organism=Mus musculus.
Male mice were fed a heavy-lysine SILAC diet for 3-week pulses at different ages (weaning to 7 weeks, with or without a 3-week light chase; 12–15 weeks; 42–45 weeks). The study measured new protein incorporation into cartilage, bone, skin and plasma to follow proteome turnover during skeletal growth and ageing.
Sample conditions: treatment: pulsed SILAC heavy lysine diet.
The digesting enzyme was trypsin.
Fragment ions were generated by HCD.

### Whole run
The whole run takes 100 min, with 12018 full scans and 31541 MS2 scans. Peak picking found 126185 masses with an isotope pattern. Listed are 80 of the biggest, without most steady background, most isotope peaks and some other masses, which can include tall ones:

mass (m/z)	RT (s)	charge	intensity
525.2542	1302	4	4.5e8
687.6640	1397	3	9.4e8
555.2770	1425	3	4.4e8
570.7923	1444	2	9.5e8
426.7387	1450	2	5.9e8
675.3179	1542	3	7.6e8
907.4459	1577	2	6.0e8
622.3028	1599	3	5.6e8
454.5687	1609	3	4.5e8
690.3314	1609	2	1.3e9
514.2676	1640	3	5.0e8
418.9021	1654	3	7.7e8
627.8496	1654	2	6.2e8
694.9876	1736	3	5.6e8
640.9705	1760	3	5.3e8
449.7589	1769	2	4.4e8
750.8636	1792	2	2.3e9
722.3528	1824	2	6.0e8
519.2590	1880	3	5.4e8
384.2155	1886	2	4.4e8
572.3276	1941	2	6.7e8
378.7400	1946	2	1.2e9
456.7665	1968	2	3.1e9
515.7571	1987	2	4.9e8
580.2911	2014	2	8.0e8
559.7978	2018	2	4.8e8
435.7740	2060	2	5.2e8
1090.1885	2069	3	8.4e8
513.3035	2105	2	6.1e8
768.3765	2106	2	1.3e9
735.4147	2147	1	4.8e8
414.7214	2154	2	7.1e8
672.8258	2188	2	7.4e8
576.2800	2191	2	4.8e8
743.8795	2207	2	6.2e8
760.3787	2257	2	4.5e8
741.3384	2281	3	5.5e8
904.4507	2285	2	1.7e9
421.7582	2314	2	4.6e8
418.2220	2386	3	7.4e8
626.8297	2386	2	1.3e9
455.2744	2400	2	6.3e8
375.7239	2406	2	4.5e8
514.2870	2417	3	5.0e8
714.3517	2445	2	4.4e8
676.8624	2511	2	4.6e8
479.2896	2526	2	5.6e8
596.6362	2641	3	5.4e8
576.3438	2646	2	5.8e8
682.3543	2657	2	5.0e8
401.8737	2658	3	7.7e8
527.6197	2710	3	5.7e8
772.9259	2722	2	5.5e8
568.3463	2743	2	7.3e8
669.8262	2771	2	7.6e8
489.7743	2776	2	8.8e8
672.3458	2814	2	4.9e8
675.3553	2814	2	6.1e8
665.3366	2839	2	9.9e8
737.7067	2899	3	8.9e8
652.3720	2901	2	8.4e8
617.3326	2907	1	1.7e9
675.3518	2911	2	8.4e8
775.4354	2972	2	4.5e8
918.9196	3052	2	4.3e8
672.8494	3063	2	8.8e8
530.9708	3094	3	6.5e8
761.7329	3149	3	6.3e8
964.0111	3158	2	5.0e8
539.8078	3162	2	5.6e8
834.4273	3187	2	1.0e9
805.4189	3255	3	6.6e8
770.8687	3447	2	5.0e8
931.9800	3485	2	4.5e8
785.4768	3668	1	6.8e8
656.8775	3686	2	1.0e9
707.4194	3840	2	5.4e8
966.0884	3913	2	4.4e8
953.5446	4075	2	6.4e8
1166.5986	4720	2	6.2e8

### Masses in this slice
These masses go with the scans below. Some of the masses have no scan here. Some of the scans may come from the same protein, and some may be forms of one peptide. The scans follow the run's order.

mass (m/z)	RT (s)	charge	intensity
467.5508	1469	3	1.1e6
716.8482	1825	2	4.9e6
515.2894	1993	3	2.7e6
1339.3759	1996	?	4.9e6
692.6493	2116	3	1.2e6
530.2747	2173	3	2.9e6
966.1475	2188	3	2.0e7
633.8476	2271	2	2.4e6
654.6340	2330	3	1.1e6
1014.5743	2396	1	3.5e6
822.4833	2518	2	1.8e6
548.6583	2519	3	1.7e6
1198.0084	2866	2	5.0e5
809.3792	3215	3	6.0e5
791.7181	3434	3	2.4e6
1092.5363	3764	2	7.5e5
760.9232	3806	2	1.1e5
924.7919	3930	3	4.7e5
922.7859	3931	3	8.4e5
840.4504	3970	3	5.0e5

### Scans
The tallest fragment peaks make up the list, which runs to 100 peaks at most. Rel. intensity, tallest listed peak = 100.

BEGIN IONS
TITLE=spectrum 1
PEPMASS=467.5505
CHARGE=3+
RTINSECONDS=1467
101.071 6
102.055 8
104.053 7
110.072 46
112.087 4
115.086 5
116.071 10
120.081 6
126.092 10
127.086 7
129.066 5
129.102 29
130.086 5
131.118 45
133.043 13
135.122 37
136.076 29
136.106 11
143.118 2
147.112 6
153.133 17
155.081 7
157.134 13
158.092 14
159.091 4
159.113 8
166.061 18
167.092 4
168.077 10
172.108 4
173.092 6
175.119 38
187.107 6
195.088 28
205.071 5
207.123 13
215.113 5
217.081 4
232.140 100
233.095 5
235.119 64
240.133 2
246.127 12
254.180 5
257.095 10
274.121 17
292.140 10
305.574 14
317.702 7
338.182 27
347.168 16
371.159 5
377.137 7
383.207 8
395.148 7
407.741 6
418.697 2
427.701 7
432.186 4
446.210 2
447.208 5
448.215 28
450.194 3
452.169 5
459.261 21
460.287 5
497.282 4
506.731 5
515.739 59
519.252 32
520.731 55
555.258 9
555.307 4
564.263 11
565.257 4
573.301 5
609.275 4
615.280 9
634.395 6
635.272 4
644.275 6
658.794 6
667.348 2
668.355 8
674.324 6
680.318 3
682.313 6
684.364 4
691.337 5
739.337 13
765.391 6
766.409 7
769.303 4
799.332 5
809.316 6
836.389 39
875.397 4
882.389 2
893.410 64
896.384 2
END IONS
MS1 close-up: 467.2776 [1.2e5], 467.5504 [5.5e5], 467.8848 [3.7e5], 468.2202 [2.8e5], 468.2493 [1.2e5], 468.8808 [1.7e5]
Candidates, best first:
1. IC[+57.0215]PHGPGYATDGR, confident, 99%
Annotation: 232.140 is y2+ | 893.410 is y9+ | 235.119 is internal PH | 515.739 is y10++ | 110.072 is immonium H | 836.389 is y8+ | 175.119 is y1+ | 519.252 is y5+ | 136.076 is immonium Y | 448.215 is y4+ | 195.088 is internal HG | 274.121 is b2+ | 347.168 is y3+ | 158.092 is y1-NH3+ | 739.337 is y7+ | 207.123 is internal PH-CO | 133.043 is immonium C(cam) | 246.127 is a2+ | 564.263 is y11++ | 292.140 is internal PHG | 555.258 is y11-H2O++ | 395.148 is internal C[+57.0215]PH | 127.086 is internal GP-CO | 155.081 is internal GP | 173.092 is internal AT | 682.313 is y6+ | 644.275 is y12++ | 452.169 is internal C[+57.0215]PHG | 506.731 is y10-H2O++ | 215.113 is y2-NH3+ | 447.208 is y9++ | 112.087 is immonium R-NH3 | 167.092 is internal HG-CO | 217.081 is internal TD | 635.272 is y12-H2O++ | 875.397 is y9-H2O+ | 609.275 is internal PHGPGY | 565.257 is b5+ | 446.210 is internal PHGPG | 882.389 is b8+ | 418.697 is y8++

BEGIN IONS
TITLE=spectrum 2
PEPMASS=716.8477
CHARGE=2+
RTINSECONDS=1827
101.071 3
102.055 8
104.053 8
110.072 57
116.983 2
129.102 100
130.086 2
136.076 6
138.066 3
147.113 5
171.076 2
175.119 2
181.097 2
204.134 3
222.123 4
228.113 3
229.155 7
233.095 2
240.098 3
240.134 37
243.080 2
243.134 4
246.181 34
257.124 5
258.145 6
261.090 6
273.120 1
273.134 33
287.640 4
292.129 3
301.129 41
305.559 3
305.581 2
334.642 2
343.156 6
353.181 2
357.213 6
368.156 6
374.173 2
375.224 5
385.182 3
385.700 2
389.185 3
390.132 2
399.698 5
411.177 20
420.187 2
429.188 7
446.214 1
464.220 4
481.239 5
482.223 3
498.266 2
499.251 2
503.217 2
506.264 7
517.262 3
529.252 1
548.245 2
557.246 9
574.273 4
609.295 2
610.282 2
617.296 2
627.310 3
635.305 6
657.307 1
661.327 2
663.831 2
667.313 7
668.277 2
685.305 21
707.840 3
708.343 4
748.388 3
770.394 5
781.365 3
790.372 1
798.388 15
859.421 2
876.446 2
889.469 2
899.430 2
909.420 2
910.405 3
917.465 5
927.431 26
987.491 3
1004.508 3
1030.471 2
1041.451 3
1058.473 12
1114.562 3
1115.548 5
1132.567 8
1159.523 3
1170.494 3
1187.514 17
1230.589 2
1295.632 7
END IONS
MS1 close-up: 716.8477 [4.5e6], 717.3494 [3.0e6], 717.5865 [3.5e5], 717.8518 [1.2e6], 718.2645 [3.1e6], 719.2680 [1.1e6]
Candidates, best first:
1. HYQQQIEMEKV, confident, 99%
Annotation: 110.072 is immonium H | 301.129 is b2+ | 240.134 is internal EK-H2O | 246.181 is y2+ | 273.134 is a2+ | 927.431 is b7+ | 685.305 is b5+ | 411.177 is b3-H2O+ | 1187.514 is b9+ | 798.388 is b6+ | 1058.473 is b8+ | 557.246 is b4+ | 102.055 is immonium E | 1132.567 is y9+ | 104.053 is immonium M | 1295.632 is y10+ | 506.264 is y4+ | 429.188 is b3+ | 229.155 is y2-NH3+ | 635.305 is y5+ | 136.076 is immonium Y | 343.156 is b5++ | 357.213 is y3-H2O+ | 258.145 is internal EK | 261.090 is internal EM | 1115.548 is y9-NH3+ | 770.394 is a6+ | 375.224 is y3+ | 399.698 is b6++ | 257.124 is internal QQ | 243.134 is internal IE | 464.220 is b7++ | 708.343 is parent-H2O++ iso1 | 385.182 is internal QQQ | 1170.494 is b9-NH3+ | 1114.562 is y9-H2O+ | 748.388 is y6+ | 292.129 is internal YQ | 1004.508 is y8+ | 389.185 is internal MEK | 1159.523 is a9+ | 1041.451 is b8-NH3+ | 781.365 is b6-NH3+ | 910.405 is b7-NH3+ | 707.840 is parent-H2O++ | 101.071 is immonium Q | 499.251 is internal QQIE | 1030.471 is a8+ | 617.296 is y5-H2O+ | 668.277 is b5-NH3+ | 233.095 is internal EM-CO | 243.080 is internal EM-H2O | 899.430 is a7+ | 498.266 is internal QQQI | 909.420 is b7-H2O+ | 876.446 is y7+ | 420.187 is internal YQQ | 548.245 is internal YQQQ | 334.642 is b5-NH3++ | 503.217 is internal IEME | 859.421 is y7-NH3+ | 390.132 is internal EME | 374.173 is internal IEM | 657.307 is a5+ | 529.252 is a4+

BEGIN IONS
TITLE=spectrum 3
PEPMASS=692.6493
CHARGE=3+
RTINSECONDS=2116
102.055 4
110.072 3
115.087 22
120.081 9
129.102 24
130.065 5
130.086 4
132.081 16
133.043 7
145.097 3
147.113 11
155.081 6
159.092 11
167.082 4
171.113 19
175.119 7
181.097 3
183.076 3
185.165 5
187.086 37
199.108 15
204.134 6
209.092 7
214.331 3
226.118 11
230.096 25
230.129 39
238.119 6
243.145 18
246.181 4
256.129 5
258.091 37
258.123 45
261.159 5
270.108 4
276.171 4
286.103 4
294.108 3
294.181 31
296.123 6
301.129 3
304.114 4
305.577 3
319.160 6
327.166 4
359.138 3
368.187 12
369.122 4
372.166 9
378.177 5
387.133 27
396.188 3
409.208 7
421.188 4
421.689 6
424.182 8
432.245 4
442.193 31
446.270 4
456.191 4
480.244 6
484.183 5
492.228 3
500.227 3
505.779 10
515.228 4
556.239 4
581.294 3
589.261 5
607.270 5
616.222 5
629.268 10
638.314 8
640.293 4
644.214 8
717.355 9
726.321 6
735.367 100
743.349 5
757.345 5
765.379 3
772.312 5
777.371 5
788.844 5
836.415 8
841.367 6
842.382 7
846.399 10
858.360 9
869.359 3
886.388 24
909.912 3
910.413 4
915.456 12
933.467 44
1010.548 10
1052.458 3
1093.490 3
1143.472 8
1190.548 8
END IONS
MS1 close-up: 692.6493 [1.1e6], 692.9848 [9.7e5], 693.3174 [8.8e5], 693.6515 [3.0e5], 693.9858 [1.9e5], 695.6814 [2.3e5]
Candidates, best first:
1. AWNKPC[+57.0215]EPC[+57.0215]PTPGTADFK, confident, 99%
Annotation: 735.367 is y7+ | 258.123 is b2+ | 933.467 is y9+ | 230.129 is a2+ | 258.091 is internal PC[+57.0215] | 294.181 is y2+ | 442.193 is internal PGTAD | 387.133 is internal PC[+57.0215]E | 230.096 is internal PC[+57.0215]-CO | 886.388 is b7+ | 129.102 is y1-H2O+ | 171.113 is internal PT-CO | 243.145 is internal NK | 199.108 is internal PT | 368.187 is y7++ | 915.456 is y9-H2O+ | 147.113 is y1+ | 159.092 is immonium W | 372.166 is b3+ | 717.355 is y7-H2O+ | 120.081 is immonium F | 1190.548 is y11+ | 638.314 is y6+ | 836.415 is y8+ | 644.214 is internal PC[+57.0215]EPC[+57.0215] | 1143.472 is b9+ | 133.043 is immonium C(cam) | 409.208 is y3+ | 238.119 is internal TPG-H2O | 155.081 is internal PG | 480.244 is y4+ | 757.345 is b6+ | 256.129 is internal TPG | 484.183 is internal PC[+57.0215]EP | 788.844 is y14++ | 589.261 is internal PGTADF | 327.166 is internal PGTA | 910.413 is y16++ iso1 | 276.171 is y2-H2O+ | 102.055 is immonium E | 369.122 is internal PC[+57.0215]E-H2O | 456.191 is internal PC[+57.0215]PT | 515.228 is internal KPC[+57.0215]E | 130.086 is y1-NH3+ | 301.129 is internal WN | 492.228 is b8++ | 181.097 is internal PT-H2O | 359.138 is internal C[+57.0215]PT | 1093.490 is y10+ | 581.294 is y5+ | 500.227 is internal NKPC[+57.0215] | 869.359 is b7-NH3+ | 909.912 is y16++

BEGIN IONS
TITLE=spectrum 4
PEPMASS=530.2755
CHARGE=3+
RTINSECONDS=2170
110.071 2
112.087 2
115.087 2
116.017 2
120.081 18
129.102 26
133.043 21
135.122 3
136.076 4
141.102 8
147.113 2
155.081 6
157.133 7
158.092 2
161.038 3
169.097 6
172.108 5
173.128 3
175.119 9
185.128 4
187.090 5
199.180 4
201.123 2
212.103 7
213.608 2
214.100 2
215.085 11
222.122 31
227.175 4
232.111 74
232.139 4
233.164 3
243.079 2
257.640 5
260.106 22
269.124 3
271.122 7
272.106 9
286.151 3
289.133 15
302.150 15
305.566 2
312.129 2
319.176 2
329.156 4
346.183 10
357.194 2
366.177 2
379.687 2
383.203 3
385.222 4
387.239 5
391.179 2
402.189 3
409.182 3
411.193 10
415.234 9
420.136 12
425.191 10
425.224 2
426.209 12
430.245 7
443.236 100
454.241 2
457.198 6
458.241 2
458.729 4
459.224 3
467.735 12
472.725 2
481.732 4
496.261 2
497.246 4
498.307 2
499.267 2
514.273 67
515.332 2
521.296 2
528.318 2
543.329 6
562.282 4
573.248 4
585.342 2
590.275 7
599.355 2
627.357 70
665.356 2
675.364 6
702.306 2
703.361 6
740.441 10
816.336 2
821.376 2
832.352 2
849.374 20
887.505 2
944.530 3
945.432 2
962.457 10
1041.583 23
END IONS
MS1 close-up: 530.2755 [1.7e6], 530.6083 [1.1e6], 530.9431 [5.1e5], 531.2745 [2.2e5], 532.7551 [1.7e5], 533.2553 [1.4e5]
Candidates, best first:
1. C[+57.0215]VC[+57.0215]KPGFILAPNGR, confident, 99%
Annotation: 443.236 is y4+ | 232.111 is a2+ | 627.357 is y6+ | 514.273 is y5+ | 222.122 is y4++ | 1041.583 is y10+ | 260.106 is b2+ | 133.043 is a1+ | 849.374 is b7+ | 120.081 is immonium F | 302.150 is internal PGF | 289.133 is internal C[+57.0215]K | 426.209 is y4-NH3+ | 420.136 is b3+ | 425.191 is b7++ | 962.457 is b8+ | 346.183 is y3+ | 740.441 is y7+ | 175.119 is y1+ | 415.234 is internal PGFI | 141.102 is internal AP-CO | 212.103 is internal PN | 157.133 is internal LA-CO | 430.245 is internal KPGF | 169.097 is internal AP | 155.081 is internal PG | 257.640 is y5++ | 329.156 is y3-NH3+ | 497.246 is y5-NH3+ | 232.139 is y2+ | 199.180 is internal IL-CO | 185.128 is internal LA | 227.175 is internal IL | 481.732 is b8++ | 269.124 is internal PNG | 944.530 is y9+ | 832.352 is b7-NH3+ | 521.296 is y10++ | 585.342 is y11++ | 665.356 is y12++ | 528.318 is internal PGFIL | 425.224 is y4-H2O+ | 213.608 is y4-NH3++ | 158.092 is y1-NH3+ | 599.355 is internal PGFILA | 887.505 is y8+ | 702.306 is b6+ | 112.087 is immonium R-NH3 | 472.725 is b8-H2O++ | 945.432 is b8-NH3+ | 821.376 is a7+

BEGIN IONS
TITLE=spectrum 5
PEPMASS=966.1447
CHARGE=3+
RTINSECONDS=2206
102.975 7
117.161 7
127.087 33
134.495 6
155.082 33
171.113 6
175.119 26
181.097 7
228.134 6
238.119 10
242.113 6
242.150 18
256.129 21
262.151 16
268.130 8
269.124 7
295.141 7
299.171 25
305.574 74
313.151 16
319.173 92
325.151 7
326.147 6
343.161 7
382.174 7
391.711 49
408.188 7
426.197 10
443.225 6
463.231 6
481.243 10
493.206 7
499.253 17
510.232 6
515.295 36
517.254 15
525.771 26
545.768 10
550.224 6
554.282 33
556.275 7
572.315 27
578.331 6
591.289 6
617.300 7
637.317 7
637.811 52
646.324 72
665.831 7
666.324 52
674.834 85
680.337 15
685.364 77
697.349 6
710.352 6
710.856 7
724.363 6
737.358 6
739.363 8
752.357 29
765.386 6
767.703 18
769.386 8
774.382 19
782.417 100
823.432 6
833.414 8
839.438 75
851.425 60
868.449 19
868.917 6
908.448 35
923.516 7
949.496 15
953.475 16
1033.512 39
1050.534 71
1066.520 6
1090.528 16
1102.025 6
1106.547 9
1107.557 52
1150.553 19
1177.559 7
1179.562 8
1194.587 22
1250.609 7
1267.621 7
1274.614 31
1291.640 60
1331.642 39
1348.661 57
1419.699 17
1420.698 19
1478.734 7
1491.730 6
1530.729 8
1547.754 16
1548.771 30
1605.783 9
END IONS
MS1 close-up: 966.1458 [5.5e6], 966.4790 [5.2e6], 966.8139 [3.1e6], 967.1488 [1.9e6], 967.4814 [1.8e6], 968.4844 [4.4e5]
Candidates, best first: unidentified

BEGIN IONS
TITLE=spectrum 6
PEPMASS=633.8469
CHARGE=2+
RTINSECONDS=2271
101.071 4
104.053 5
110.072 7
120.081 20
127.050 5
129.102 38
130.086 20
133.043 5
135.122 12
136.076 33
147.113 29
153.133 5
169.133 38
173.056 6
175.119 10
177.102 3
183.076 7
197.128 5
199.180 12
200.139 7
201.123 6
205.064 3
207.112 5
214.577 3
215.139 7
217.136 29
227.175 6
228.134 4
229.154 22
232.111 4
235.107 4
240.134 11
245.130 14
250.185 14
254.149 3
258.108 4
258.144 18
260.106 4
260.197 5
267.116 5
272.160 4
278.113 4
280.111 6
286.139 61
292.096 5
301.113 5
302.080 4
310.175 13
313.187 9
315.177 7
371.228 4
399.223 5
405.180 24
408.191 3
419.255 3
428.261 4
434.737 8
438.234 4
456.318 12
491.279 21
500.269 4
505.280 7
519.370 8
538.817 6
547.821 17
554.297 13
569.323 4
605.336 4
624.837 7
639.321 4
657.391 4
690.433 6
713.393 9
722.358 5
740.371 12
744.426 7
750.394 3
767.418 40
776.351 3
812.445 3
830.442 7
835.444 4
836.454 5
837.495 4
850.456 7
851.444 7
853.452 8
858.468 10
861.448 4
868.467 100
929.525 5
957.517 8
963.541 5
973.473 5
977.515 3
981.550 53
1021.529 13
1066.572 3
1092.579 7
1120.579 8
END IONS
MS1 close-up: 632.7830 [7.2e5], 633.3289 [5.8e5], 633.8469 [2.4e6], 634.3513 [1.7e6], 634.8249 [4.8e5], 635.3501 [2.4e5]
Candidates, best first:
1. GDILTGRPFYK, confident, 99%
Annotation: 868.467 is y7+ | 286.139 is b3+ | 981.550 is y8+ | 767.418 is y6+ | 129.102 is y1-H2O+ | 136.076 is immonium Y | 147.113 is y1+ | 217.136 is internal PF-CO | 491.279 is y8++ | 120.081 is immonium F | 130.086 is y1-NH3+ | 258.144 is a3+ | 547.821 is y9++ | 245.130 is internal PF | 310.175 is y2+ | 554.297 is y4+ | 199.180 is internal IL-CO | 713.393 is b7+ | 1120.579 is b10+ | 434.737 is y7++ | 957.517 is b9+ | 851.444 is y7-NH3+ | 1092.579 is a10+ | 315.177 is internal TGR | 215.139 is internal LT | 624.837 is parent-H2O++ | 850.456 is y7-H2O+ | 227.175 is internal IL | 173.056 is b2+ | 538.817 is y9-H2O++ | 963.541 is y8-H2O+ | 399.223 is b4+ | 929.525 is a9+ | 197.128 is internal LT-H2O | 500.269 is b5+ | 428.261 is internal LTGR | 371.228 is a4+ | 272.160 is internal LTG | 605.336 is y10++ | 408.191 is internal PFY | 254.149 is internal LTG-H2O | 750.394 is y6-NH3+

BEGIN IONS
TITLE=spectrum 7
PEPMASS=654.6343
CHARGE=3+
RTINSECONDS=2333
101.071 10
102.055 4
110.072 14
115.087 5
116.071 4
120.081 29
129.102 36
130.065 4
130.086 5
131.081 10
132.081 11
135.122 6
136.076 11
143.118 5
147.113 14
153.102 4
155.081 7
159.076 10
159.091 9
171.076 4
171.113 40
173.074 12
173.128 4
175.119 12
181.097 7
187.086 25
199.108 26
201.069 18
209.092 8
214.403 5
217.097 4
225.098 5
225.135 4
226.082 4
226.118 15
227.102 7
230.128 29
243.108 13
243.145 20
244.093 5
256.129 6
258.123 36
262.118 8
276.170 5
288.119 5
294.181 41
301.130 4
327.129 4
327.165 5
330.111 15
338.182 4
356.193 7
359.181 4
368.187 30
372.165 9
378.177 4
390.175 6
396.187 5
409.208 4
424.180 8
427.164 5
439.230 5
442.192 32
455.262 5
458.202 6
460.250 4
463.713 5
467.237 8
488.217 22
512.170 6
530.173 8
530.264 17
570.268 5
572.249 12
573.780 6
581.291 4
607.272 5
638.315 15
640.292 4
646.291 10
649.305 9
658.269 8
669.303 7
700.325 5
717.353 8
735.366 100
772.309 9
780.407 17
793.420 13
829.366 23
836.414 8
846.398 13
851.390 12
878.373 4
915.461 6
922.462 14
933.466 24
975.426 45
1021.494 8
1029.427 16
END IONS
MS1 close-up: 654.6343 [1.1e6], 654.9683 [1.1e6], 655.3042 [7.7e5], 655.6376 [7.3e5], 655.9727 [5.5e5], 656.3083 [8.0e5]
Relative to scan 3, this peptide measures about 114.04 Da lighter. Shared peaks include that scan's y2+, y3+, y5+, y6+, y7+, y7++, y8+ and y9+. Shifted by that mass: scan 3's b9+ to 1029.427.
Candidates, best first:
1. AWNKPCEPCPTPGTADFK, confident, 99%
Annotation: 735.366 is y7+ | 294.181 is y2+ | 258.123 is b2+ | 129.102 is y1-H2O+ | 442.192 is internal PGTAD | 368.187 is y7++ | 230.128 is a2+ | 120.081 is immonium F | 933.466 is y9+ | 829.366 is b7+ | 1029.427 is b9+ | 330.111 is internal PCE | 638.315 is y6+ | 147.113 is y1+ | 372.165 is b3+ | 159.091 is immonium W | 530.173 is internal PCEPC | 836.414 is y8+ | 467.237 is y9++ | 717.353 is y7-H2O+ | 256.129 is internal TPG | 458.202 is internal KPCE | 915.461 is y9-H2O+ | 327.165 is internal PGTA | 276.170 is y2-H2O+ | 130.086 is y1-NH3+ | 288.119 is internal TAD | 427.164 is internal PCEP | 700.325 is b6+ | 463.713 is b8++ | 359.181 is y7-H2O++ | 581.291 is y5+ | 102.055 is immonium E | 409.208 is y3+

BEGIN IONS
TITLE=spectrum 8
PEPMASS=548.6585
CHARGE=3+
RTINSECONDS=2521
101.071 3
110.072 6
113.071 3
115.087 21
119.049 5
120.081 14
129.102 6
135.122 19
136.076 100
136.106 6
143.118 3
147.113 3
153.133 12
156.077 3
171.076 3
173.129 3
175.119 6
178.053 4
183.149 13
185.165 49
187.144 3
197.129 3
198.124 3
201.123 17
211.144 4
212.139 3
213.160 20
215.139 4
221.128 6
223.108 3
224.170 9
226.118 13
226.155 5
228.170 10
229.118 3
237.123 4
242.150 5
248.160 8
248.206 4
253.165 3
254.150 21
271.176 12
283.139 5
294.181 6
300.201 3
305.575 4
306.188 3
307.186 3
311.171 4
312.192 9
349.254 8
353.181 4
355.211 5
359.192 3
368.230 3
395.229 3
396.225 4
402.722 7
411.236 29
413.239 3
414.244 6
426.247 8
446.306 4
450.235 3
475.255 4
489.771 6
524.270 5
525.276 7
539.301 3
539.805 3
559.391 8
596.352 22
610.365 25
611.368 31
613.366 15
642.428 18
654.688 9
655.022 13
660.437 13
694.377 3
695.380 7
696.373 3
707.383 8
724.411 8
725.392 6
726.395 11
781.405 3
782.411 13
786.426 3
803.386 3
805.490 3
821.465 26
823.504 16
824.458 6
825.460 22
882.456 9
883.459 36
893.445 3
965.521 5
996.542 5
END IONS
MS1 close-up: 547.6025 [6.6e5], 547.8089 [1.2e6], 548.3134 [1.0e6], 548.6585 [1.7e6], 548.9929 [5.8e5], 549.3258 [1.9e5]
Candidates, best first:
1. K[+6.0201]LTPITYPQGLAMAK[+6.0201], confident, 99%
Annotation: 136.076 is immonium Y | 411.236 is y8++ | 821.465 is y8+ | 596.352 is y6+ | 135.122 is y1-H2O+ | 642.428 is b6-H2O+ | 823.504 is b7+ | 660.437 is b6+ | 153.133 is y1+ | 224.170 is y2+ | 312.192 is internal LTP | 349.254 is b3+ | 724.411 is y7+ | 426.247 is y4+ | 707.383 is y7-NH3+ | 559.391 is b5+ | 402.722 is y8-NH3++ | 136.106 is y1-NH3+ | 294.181 is internal LTP-H2O | 283.139 is internal PQG | 242.150 is internal GLA | 355.211 is y3+ | 475.255 is internal PITY | 446.306 is b4+ | 396.225 is internal PQGL | 248.206 is b2+ | 413.239 is internal TPIT | 101.071 is immonium Q | 805.490 is b7-H2O+

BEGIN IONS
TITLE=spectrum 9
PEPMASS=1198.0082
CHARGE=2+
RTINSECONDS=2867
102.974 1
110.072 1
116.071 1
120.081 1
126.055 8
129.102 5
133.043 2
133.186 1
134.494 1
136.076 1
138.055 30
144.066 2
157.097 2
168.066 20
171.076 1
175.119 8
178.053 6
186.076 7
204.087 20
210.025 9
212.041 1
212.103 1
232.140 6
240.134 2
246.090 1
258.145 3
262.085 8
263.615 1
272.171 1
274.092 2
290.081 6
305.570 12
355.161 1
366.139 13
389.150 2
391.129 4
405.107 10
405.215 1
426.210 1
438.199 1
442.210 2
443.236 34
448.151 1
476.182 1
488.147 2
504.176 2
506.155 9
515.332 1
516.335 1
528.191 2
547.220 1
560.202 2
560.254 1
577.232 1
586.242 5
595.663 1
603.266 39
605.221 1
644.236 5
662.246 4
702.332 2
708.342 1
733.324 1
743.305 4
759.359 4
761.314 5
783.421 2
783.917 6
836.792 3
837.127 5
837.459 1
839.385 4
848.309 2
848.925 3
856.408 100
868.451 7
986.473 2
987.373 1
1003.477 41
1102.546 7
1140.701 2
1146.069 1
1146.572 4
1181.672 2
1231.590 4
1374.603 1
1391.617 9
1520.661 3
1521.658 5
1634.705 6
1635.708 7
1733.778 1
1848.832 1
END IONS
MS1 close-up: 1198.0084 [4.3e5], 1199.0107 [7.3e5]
Candidates, best first:
1. GVTC[+57.0215]EDVNEC[+57.0215]EVFPGVC[+57.0215]PNGR, confident, 99%
Annotation: 856.408 is y8+ | 1003.477 is y9+ | 603.266 is y5+ | 443.236 is y4+ | 405.107 is internal C[+57.0215]ED | 506.155 is internal TC[+57.0215]ED | 1391.617 is y12+ | 262.085 is internal TC[+57.0215] | 175.119 is y1+ | 1102.546 is y10+ | 1635.708 is y14+ iso1 | 232.140 is y2+ | 1634.705 is y14+ | 290.081 is internal C[+57.0215]E | 644.236 is b6-H2O+ | 129.102 is a2+ | 586.242 is y5-NH3+ | 761.314 is b7+ | 1521.658 is y13+ iso1 | 759.359 is y7+ | 743.305 is b7-H2O+ | 662.246 is b6+ | 1231.590 is y11+ | 839.385 is y8-NH3+ | 391.129 is internal TC[+57.0215]E | 1520.661 is y13+ | 258.145 is b3+ | 133.043 is immonium C(cam) | 702.332 is y6+ | 389.150 is internal C[+57.0215]EV | 157.097 is b2+ | 504.176 is internal C[+57.0215]EDV | 240.134 is b3-H2O+ | 426.210 is y4-NH3+ | 1374.603 is y12-NH3+ | 1733.778 is y15+ | 987.373 is b9-NH3+ | 212.103 is internal PN | 547.220 is b5+ | 733.324 is a7+ | 120.081 is immonium F

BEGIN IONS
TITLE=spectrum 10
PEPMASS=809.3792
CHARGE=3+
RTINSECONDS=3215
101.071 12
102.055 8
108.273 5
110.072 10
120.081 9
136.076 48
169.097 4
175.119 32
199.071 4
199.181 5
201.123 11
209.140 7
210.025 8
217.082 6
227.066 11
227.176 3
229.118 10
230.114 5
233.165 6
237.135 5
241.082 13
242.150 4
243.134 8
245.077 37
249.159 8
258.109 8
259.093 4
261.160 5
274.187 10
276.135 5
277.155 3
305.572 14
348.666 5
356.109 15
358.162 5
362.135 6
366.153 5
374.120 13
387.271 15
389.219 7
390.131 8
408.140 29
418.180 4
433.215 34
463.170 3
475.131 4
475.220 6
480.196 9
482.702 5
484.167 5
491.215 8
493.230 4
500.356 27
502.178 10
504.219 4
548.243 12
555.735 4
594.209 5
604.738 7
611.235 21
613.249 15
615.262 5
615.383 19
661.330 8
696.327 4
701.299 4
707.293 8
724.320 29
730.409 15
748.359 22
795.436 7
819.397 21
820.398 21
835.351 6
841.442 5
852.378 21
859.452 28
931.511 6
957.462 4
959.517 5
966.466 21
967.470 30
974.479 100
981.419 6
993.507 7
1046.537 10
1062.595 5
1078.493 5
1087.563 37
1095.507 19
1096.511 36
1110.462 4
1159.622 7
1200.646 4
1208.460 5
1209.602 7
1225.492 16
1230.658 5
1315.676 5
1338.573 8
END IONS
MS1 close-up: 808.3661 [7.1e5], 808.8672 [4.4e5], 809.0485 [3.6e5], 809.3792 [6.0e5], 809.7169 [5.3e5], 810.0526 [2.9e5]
Candidates, best first:
1. NNHNMLQEEDLIDEDDILVR selected as M+1, probable, 90%
Annotation: 974.479 is y8+ | 245.077 is internal ED | 1087.563 is y9+ | 175.119 is y1+ | 724.320 is b6+ | 859.452 is y7+ | 500.356 is y4+ | 852.378 is b7+ | 611.235 is b5+ | 615.383 is y5+ | 1225.492 is b10+ | 387.271 is y3+ | 356.109 is internal EED-H2O | 730.409 is y6+ | 613.249 is b10++ | 241.082 is internal EE-H2O | 374.120 is internal EED | 101.071 is immonium Q | 201.123 is internal DL-CO | 227.066 is internal ED-H2O | 229.118 is internal DL | 274.187 is y2+ | 110.072 is immonium H | 502.178 is internal QEED | 480.196 is b4+ | 491.215 is b8++ | 258.109 is internal QE | 707.293 is b6-NH3+ | 1338.573 is b11+ | 102.055 is immonium E | 604.738 is b10-NH3++ | 217.082 is internal ED-CO | 981.419 is b8+ | 835.351 is b7-NH3+ | 1208.460 is b10-NH3+ | 199.181 is internal LI-CO | 358.162 is internal EDL | 1315.676 is y11+ | 482.702 is b8-NH3++ | 594.209 is b5-NH3+ | 366.153 is b3+ | 841.442 is y7-H2O+ | 230.114 is internal QE-CO | 418.180 is b7-NH3++ | 1200.646 is y10+ | 475.131 is internal DEDD | 259.093 is internal EE | 1110.462 is b9+ | 242.150 is internal LQ | 696.327 is a6+ | 555.735 is b9++ | 463.170 is b4-NH3+ | 227.176 is internal LI

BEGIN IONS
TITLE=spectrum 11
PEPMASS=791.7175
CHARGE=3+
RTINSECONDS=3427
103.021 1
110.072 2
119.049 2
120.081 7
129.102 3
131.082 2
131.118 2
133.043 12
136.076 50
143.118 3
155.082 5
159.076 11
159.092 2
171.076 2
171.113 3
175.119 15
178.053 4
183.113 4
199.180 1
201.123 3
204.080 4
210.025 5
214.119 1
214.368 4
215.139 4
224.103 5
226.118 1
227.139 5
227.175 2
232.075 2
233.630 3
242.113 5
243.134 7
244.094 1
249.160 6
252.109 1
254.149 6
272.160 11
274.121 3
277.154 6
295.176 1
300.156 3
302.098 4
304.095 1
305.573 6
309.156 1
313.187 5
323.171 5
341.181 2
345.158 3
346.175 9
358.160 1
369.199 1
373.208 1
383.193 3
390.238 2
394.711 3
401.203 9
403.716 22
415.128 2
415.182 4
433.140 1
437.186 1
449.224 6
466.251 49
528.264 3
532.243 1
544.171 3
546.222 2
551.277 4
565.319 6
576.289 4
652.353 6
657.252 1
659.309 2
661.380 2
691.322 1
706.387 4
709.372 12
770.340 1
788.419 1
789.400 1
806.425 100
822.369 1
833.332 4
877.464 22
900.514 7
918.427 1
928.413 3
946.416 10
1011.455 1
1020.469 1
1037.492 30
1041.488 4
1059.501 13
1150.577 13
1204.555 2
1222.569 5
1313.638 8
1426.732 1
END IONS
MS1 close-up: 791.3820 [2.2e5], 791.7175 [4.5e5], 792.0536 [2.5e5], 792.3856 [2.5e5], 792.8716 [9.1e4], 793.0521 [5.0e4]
Candidates, best first:
1. TGLEMGDELLYLC[+57.0215]APGSVPGHR selected as M+1, confident, 99%
Annotation: 806.425 is y8+ | 136.076 is immonium Y | 466.251 is y4+ | 1037.492 is y10+ | 877.464 is y9+ | 403.716 is y8++ | 175.119 is y1+ | 1059.501 is b10+ | 1150.577 is y11+ | 133.043 is immonium C(cam) | 709.372 is y7+ | 159.076 is b2+ | 272.160 is b3+ | 946.416 is b9+ | 401.203 is b4+ | 1313.638 is y12+ | 243.134 is internal LE | 249.160 is internal LY-CO | 652.353 is y6+ | 565.319 is y5+ | 449.224 is y4-NH3+ | 277.154 is internal LY | 254.149 is b3-H2O+ | 242.113 is internal PGS | 155.082 is internal PG | 224.103 is internal PGS-H2O | 1222.569 is b11+ | 1041.488 is b10-H2O+ | 204.080 is internal C[+57.0215]A-CO | 302.098 is internal GDE | 215.139 is internal LE-CO | 415.182 is internal GDEL | 833.332 is b8+ | 171.113 is internal GL | 394.711 is y8-H2O++ | 143.118 is internal GL-CO | 233.630 is y4++ | 300.156 is internal GLE | 928.413 is b9-H2O+ | 345.158 is internal LC[+57.0215]A | 383.193 is b4-H2O+ | 274.121 is internal LC[+57.0215] | 227.175 is internal LL | 341.181 is internal PGSV | 110.072 is immonium H | 131.082 is a2+ | 232.075 is internal C[+57.0215]A | 390.238 is internal LLY | 1204.555 is b11-H2O+ | 1020.469 is y10-NH3+ | 304.095 is internal MGD | 1426.732 is y13+ | 226.118 is internal APG | 788.419 is y8-H2O+ | 433.140 is internal EMGD | 437.186 is internal YLC[+57.0215] | 199.180 is internal LL-CO | 789.400 is y8-NH3+ | 532.243 is b5+ | 358.160 is internal DEL | 369.199 is y3+ | 918.427 is a9+ | 373.208 is a4+

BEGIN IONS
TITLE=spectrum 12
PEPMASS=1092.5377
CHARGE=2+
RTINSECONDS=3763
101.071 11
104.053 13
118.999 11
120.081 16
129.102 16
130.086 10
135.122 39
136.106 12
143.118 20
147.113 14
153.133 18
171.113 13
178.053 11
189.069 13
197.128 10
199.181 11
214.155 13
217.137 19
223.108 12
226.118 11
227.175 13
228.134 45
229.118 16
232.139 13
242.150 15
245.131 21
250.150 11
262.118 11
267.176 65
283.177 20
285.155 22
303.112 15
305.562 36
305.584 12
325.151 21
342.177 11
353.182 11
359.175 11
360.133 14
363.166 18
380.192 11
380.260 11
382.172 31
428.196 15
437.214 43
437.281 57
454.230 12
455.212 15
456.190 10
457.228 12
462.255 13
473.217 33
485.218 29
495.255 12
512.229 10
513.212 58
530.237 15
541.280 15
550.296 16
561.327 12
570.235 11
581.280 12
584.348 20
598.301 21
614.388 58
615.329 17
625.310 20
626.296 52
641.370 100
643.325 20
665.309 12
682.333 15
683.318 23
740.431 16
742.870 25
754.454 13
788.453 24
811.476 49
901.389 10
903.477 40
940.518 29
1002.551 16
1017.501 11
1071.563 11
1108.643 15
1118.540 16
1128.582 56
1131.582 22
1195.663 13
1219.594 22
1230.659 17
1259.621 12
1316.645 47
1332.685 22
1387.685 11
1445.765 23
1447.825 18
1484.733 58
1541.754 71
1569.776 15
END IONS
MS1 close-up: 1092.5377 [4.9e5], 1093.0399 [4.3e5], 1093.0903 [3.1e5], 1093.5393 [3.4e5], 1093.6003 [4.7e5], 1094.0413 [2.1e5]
Candidates, best first:
1. GIGMGNLGPAGMGMEGIGFGINK[+6.0201], confident, 98%
Annotation: 641.370 is y6+ | 1541.754 is y16+ | 267.176 is y2+ | 513.212 is b6-NH3+ | 1484.733 is y15+ | 437.281 is y4+ | 1128.582 is y11+ | 626.296 is b7-NH3+ | 811.476 is y8+ | 1316.645 is y13+ | 228.134 is b3+ | 135.122 is y1-H2O+ | 940.518 is y9+ | 742.870 is y15++ | 683.318 is b8-NH3+ | 285.155 is internal GNL | 625.310 is b7-H2O+ | 584.348 is y5+ | 143.118 is a2+ | 643.325 is b7+ | 153.133 is y1+ | 615.329 is a7+ | 120.081 is immonium F | 303.112 is internal MGN | 682.333 is b8-H2O+ | 530.237 is b6+ | 360.133 is internal GMGN | 189.069 is internal GM | 171.113 is b2+ | 104.053 is immonium M | 754.454 is y7+ | 1259.621 is y12+ | 136.106 is y1-NH3+ | 359.175 is b4+ | 250.150 is y2-NH3+ | 380.260 is y3+ | 1387.685 is y14+ | 262.118 is internal GFG | 342.177 is internal GNLG | 226.118 is internal GPA | 1071.563 is y10+ | 512.229 is b6-H2O+

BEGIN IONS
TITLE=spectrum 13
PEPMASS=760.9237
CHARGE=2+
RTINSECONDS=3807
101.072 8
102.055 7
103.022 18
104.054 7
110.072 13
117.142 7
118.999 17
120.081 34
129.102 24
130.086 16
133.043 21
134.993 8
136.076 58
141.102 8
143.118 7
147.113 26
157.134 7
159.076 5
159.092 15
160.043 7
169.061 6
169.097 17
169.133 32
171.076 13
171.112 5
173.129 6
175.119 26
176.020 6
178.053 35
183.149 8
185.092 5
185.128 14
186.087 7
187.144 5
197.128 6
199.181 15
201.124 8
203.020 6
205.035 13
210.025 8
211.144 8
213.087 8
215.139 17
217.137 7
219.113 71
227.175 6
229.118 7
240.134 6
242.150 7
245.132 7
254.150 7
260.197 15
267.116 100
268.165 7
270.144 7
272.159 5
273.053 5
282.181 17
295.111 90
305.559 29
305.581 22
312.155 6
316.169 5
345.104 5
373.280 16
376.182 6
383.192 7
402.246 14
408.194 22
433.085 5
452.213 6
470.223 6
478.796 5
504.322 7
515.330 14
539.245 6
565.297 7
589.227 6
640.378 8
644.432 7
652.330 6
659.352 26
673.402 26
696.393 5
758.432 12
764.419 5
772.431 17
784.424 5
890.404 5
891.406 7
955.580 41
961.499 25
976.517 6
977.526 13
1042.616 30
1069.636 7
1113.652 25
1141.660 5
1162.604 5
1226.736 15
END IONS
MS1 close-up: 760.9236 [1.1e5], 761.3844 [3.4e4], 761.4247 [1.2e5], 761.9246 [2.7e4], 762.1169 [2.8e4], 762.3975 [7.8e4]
Candidates, best first:
1. YMLASPDVASILLK, probable, 95%
Annotation: 267.116 is a2+ | 295.111 is b2+ | 136.076 is immonium Y | 955.580 is y9+ | 1042.616 is y10+ | 147.113 is y1+ | 1113.652 is y11+ | 129.102 is y1-H2O+ | 408.194 is b3+ | 130.086 is y1-NH3+ | 373.280 is y3+ | 1226.736 is y12+ | 260.197 is y2+ | 383.192 is internal PDVA | 254.150 is internal LAS-H2O | 644.432 is y6+ | 104.054 is immonium M | 470.223 is internal PDVAS | 312.155 is internal PDV | 272.159 is internal LAS | 316.169 is internal MLA

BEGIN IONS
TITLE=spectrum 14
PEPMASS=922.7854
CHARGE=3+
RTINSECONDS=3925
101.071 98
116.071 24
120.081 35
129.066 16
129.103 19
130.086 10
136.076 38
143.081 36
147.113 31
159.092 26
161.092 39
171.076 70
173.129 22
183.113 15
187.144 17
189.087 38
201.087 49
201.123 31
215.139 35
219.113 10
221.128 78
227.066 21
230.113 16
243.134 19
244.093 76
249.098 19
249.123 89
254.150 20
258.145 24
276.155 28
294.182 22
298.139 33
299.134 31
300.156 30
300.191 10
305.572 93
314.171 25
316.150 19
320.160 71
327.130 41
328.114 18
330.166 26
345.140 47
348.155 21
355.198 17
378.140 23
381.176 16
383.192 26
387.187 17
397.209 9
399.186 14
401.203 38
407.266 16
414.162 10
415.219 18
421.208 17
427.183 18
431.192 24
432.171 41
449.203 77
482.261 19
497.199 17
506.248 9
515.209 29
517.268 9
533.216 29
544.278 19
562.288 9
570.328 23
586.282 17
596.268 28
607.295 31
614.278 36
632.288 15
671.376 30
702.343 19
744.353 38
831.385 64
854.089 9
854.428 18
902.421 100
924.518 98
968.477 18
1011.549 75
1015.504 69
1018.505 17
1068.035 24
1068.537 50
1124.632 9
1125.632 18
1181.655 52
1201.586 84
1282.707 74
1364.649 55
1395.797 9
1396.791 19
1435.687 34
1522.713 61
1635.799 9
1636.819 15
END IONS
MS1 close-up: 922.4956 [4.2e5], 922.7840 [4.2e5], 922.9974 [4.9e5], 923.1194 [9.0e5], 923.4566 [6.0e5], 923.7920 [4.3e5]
Candidates, best first:
1. STQDTVVTLDALSAYWIASHTTEEK, confident, 99%
Annotation: 902.421 is y8+ | 101.071 is immonium Q | 1201.586 is y10+ | 171.076 is b2-H2O+ | 1015.504 is y9+ | 831.385 is y7+ | 1522.713 is y13+ | 1364.649 is y11+ | 1068.537 is y19++ iso1 | 345.140 is internal TQD | 432.171 is b4+ | 327.130 is internal TQD-H2O | 161.092 is a2+ | 136.076 is immonium Y | 401.203 is internal TLDA | 744.353 is y6+ | 189.087 is b2+ | 614.278 is b6-H2O+ | 1435.687 is y12+ | 298.139 is internal DTV-H2O | 299.134 is b3-H2O+ | 147.113 is y1+ | 607.295 is y5+ | 300.156 is internal LDA | 533.216 is b5+ | 515.209 is b5-H2O+ | 276.155 is y2+ | 330.166 is internal TLD | 159.092 is immonium W | 258.145 is y2-H2O+ | 1068.035 is y19++ | 129.103 is y1-H2O+ | 316.150 is internal DTV | 415.219 is internal DTVV | 387.187 is y3-H2O+ | 1018.505 is y18++ | 632.288 is b6+ | 1636.819 is y14+ iso1 | 414.162 is b4-H2O+ | 130.086 is y1-NH3+ | 300.191 is internal TVV | 506.248 is y4+ | 1635.799 is y14+

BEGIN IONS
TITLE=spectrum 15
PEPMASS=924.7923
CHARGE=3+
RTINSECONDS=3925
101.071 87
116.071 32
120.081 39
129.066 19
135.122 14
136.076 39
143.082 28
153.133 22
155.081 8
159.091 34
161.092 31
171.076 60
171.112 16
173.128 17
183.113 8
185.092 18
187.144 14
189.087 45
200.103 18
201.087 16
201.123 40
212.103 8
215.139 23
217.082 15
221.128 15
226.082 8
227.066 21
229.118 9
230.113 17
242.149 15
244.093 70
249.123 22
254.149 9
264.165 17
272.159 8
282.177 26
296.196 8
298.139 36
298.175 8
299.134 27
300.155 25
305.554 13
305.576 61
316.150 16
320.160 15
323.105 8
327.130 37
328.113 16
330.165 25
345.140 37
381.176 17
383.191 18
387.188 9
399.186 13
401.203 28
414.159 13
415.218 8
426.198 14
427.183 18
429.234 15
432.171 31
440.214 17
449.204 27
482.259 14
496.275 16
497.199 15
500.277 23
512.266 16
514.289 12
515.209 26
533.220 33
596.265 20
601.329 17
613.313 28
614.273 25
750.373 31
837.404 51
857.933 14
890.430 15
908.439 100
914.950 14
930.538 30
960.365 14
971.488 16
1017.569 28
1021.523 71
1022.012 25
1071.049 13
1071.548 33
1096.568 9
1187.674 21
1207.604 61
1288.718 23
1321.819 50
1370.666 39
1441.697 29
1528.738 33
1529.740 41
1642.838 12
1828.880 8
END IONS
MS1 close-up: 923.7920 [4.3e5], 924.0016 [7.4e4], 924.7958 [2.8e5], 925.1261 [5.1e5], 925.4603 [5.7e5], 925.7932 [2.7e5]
Relative to scan 14, this peptide measures about 6.02 Da heavier. Recurring here: scan 14's b2+, b4+ and b5+. Moved by the same mass: that scan's y1+ to 153.133, y2+ to 282.177, y4+ to 512.266, y5+ to 613.313, y6+ to 750.373.
Candidates, best first:
1. STQDTVVTLDALSAYWIASHTTEEK[+6.0201], confident, 99%
Annotation: 908.439 is y8+ | 101.071 is immonium Q | 1021.523 is y9+ | 1207.604 is y10+ | 171.076 is b2-H2O+ | 837.404 is y7+ | 189.087 is b2+ | 1529.740 is y13+ iso1 | 136.076 is immonium Y | 1370.666 is y11+ | 327.130 is internal TQD-H2O | 345.140 is internal TQD | 298.139 is internal DTV-H2O | 159.091 is immonium W | 1528.738 is y13+ | 533.220 is b5+ | 1071.548 is y19++ iso1 | 161.092 is a2+ | 432.171 is b4+ | 750.373 is y6+ | 1441.697 is y12+ | 613.313 is y5+ | 401.203 is internal TLDA | 299.134 is b3-H2O+ | 282.177 is y2+ | 515.209 is b5-H2O+ | 330.165 is internal TLD | 300.155 is internal LDA | 614.273 is b6-H2O+ | 153.133 is y1+ | 264.165 is y2-H2O+ | 512.266 is y4+ | 316.150 is internal DTV | 890.430 is y8-H2O+ | 429.234 is internal VTLD | 135.122 is y1-H2O+ | 1071.049 is y19++ | 414.159 is b4-H2O+ | 254.149 is internal ALS-H2O | 387.188 is internal DALS | 415.218 is internal DTVV | 272.159 is internal ALS

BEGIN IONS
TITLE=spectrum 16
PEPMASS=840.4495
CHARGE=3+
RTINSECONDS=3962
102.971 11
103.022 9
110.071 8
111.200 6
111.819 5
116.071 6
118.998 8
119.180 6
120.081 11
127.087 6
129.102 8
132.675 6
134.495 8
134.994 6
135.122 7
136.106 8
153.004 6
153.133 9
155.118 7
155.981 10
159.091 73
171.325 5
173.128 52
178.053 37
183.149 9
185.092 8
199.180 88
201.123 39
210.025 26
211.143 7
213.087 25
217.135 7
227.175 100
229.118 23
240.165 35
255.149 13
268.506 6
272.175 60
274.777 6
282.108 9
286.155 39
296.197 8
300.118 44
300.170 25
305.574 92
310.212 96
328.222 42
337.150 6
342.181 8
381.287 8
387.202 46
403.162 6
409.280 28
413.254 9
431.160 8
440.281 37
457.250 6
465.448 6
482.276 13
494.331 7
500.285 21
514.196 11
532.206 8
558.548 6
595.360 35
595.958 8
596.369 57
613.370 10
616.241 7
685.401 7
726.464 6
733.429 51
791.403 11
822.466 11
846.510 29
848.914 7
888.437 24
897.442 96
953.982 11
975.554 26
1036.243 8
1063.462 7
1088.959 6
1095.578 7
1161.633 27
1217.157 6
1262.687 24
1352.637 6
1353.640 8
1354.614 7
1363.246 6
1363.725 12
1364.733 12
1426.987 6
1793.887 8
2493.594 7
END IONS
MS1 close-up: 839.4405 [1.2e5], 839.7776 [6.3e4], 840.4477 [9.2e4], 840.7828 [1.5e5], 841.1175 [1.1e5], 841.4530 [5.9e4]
Candidates, best first:
1. LLTVWLPDSMTTWEIHGVSLSK[+6.0201], confident, 99%
Annotation: 227.175 is b2+ | 310.212 is b3-H2O+ | 897.442 is y16++ | 199.180 is a2+ | 159.091 is immonium W | 272.175 is internal WL-CO | 596.369 is y6+ | 173.128 is internal TV-CO | 733.429 is y7+ | 387.202 is internal TVW | 300.118 is internal PDS | 328.222 is b3+ | 201.123 is internal TV | 286.155 is internal VW | 440.281 is y4+ | 595.360 is b5-H2O+ | 240.165 is y2+ | 846.510 is y8+ | 409.280 is b4-H2O+ | 1161.633 is y10+ | 975.554 is y9+ | 300.170 is internal WL | 213.087 is internal PD | 888.437 is y16-H2O++ | 1262.687 is y11+ | 500.285 is internal LTVW | 1364.733 is y12+ iso1 | 1363.725 is y12+ | 791.403 is y14++ | 953.982 is y17++ | 613.370 is b5+ | 153.133 is y1+ | 282.108 is internal PDS-H2O | 183.149 is internal LP-CO | 532.206 is internal PDSMT | 110.071 is immonium H | 431.160 is internal PDSM | 1793.887 is y16+ | 136.106 is y1-NH3+ | 185.092 is internal PD-CO | 848.914 is y15++ | 135.122 is y1-H2O+ | 211.143 is internal LP

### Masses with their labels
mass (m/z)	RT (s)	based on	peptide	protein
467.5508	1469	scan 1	IC[+57.0215]PHGPGYATDGR	Fbn2
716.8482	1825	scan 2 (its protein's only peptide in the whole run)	HYQQQIEMEKV	Susd5 (rests on one peptide)
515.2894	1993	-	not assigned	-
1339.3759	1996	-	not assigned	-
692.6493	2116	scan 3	AWNKPC[+57.0215]EPC[+57.0215]PTPGTADFK	Fbn2
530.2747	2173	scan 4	C[+57.0215]VC[+57.0215]KPGFILAPNGR	Fbn2
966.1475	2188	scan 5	not assigned	-
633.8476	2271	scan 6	GDILTGRPFYK	Fbn2
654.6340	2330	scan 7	AWNKPCEPCPTPGTADFK	Fbn2
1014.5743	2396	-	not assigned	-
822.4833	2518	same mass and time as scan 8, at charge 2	K[+6.0201]LTPITYPQGLAMAK[+6.0201]	Rac1
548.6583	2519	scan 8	K[+6.0201]LTPITYPQGLAMAK[+6.0201]	Rac1
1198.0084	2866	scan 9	GVTC[+57.0215]EDVNEC[+57.0215]EVFPGVC[+57.0215]PNGR	Fbn2
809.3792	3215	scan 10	NNHNMLQEEDLIDEDDILVR selected as M+1	C4b
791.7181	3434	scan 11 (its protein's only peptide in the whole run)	TGLEMGDELLYLC[+57.0215]APGSVPGHR selected as M+1	Susd5 (rests on one peptide)
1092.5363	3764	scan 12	GIGMGNLGPAGMGMEGIGFGINK[+6.0201]	Hnrnpm
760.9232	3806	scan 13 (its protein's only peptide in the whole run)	YMLASPDVASILLK	Slc5a3 (rests on one peptide)
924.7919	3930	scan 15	STQDTVVTLDALSAYWIASHTTEEK[+6.0201]	C4b (or a close relative)
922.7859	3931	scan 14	STQDTVVTLDALSAYWIASHTTEEK	C4b (or a close relative)
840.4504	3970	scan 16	LLTVWLPDSMTTWEIHGVSLSK[+6.0201]	C4b

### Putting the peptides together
- Scans 1, 3, 4, 6, 7 and 9: 5 peptides of Fibrillin-2 (Fbn2, Q61555). These scans cover residues 634-647, 943-963, 1055-1065, 1764-1781 and 2429-2441 of its 2907 residues.
- Scans 2 and 11: 2 peptides of Sushi domain containing 5 (Susd5, G3UW60). These scans cover residues 151-172 and 609-619 of its 619 residues.
- Scans 10, 14, 15 and 16: 3 peptides of Complement C4-B (C4b, P01029). These scans cover residues 754-773, 792-813 and 1297-1321 of its 1738 residues. 1 of the peptides could also come from a close relative.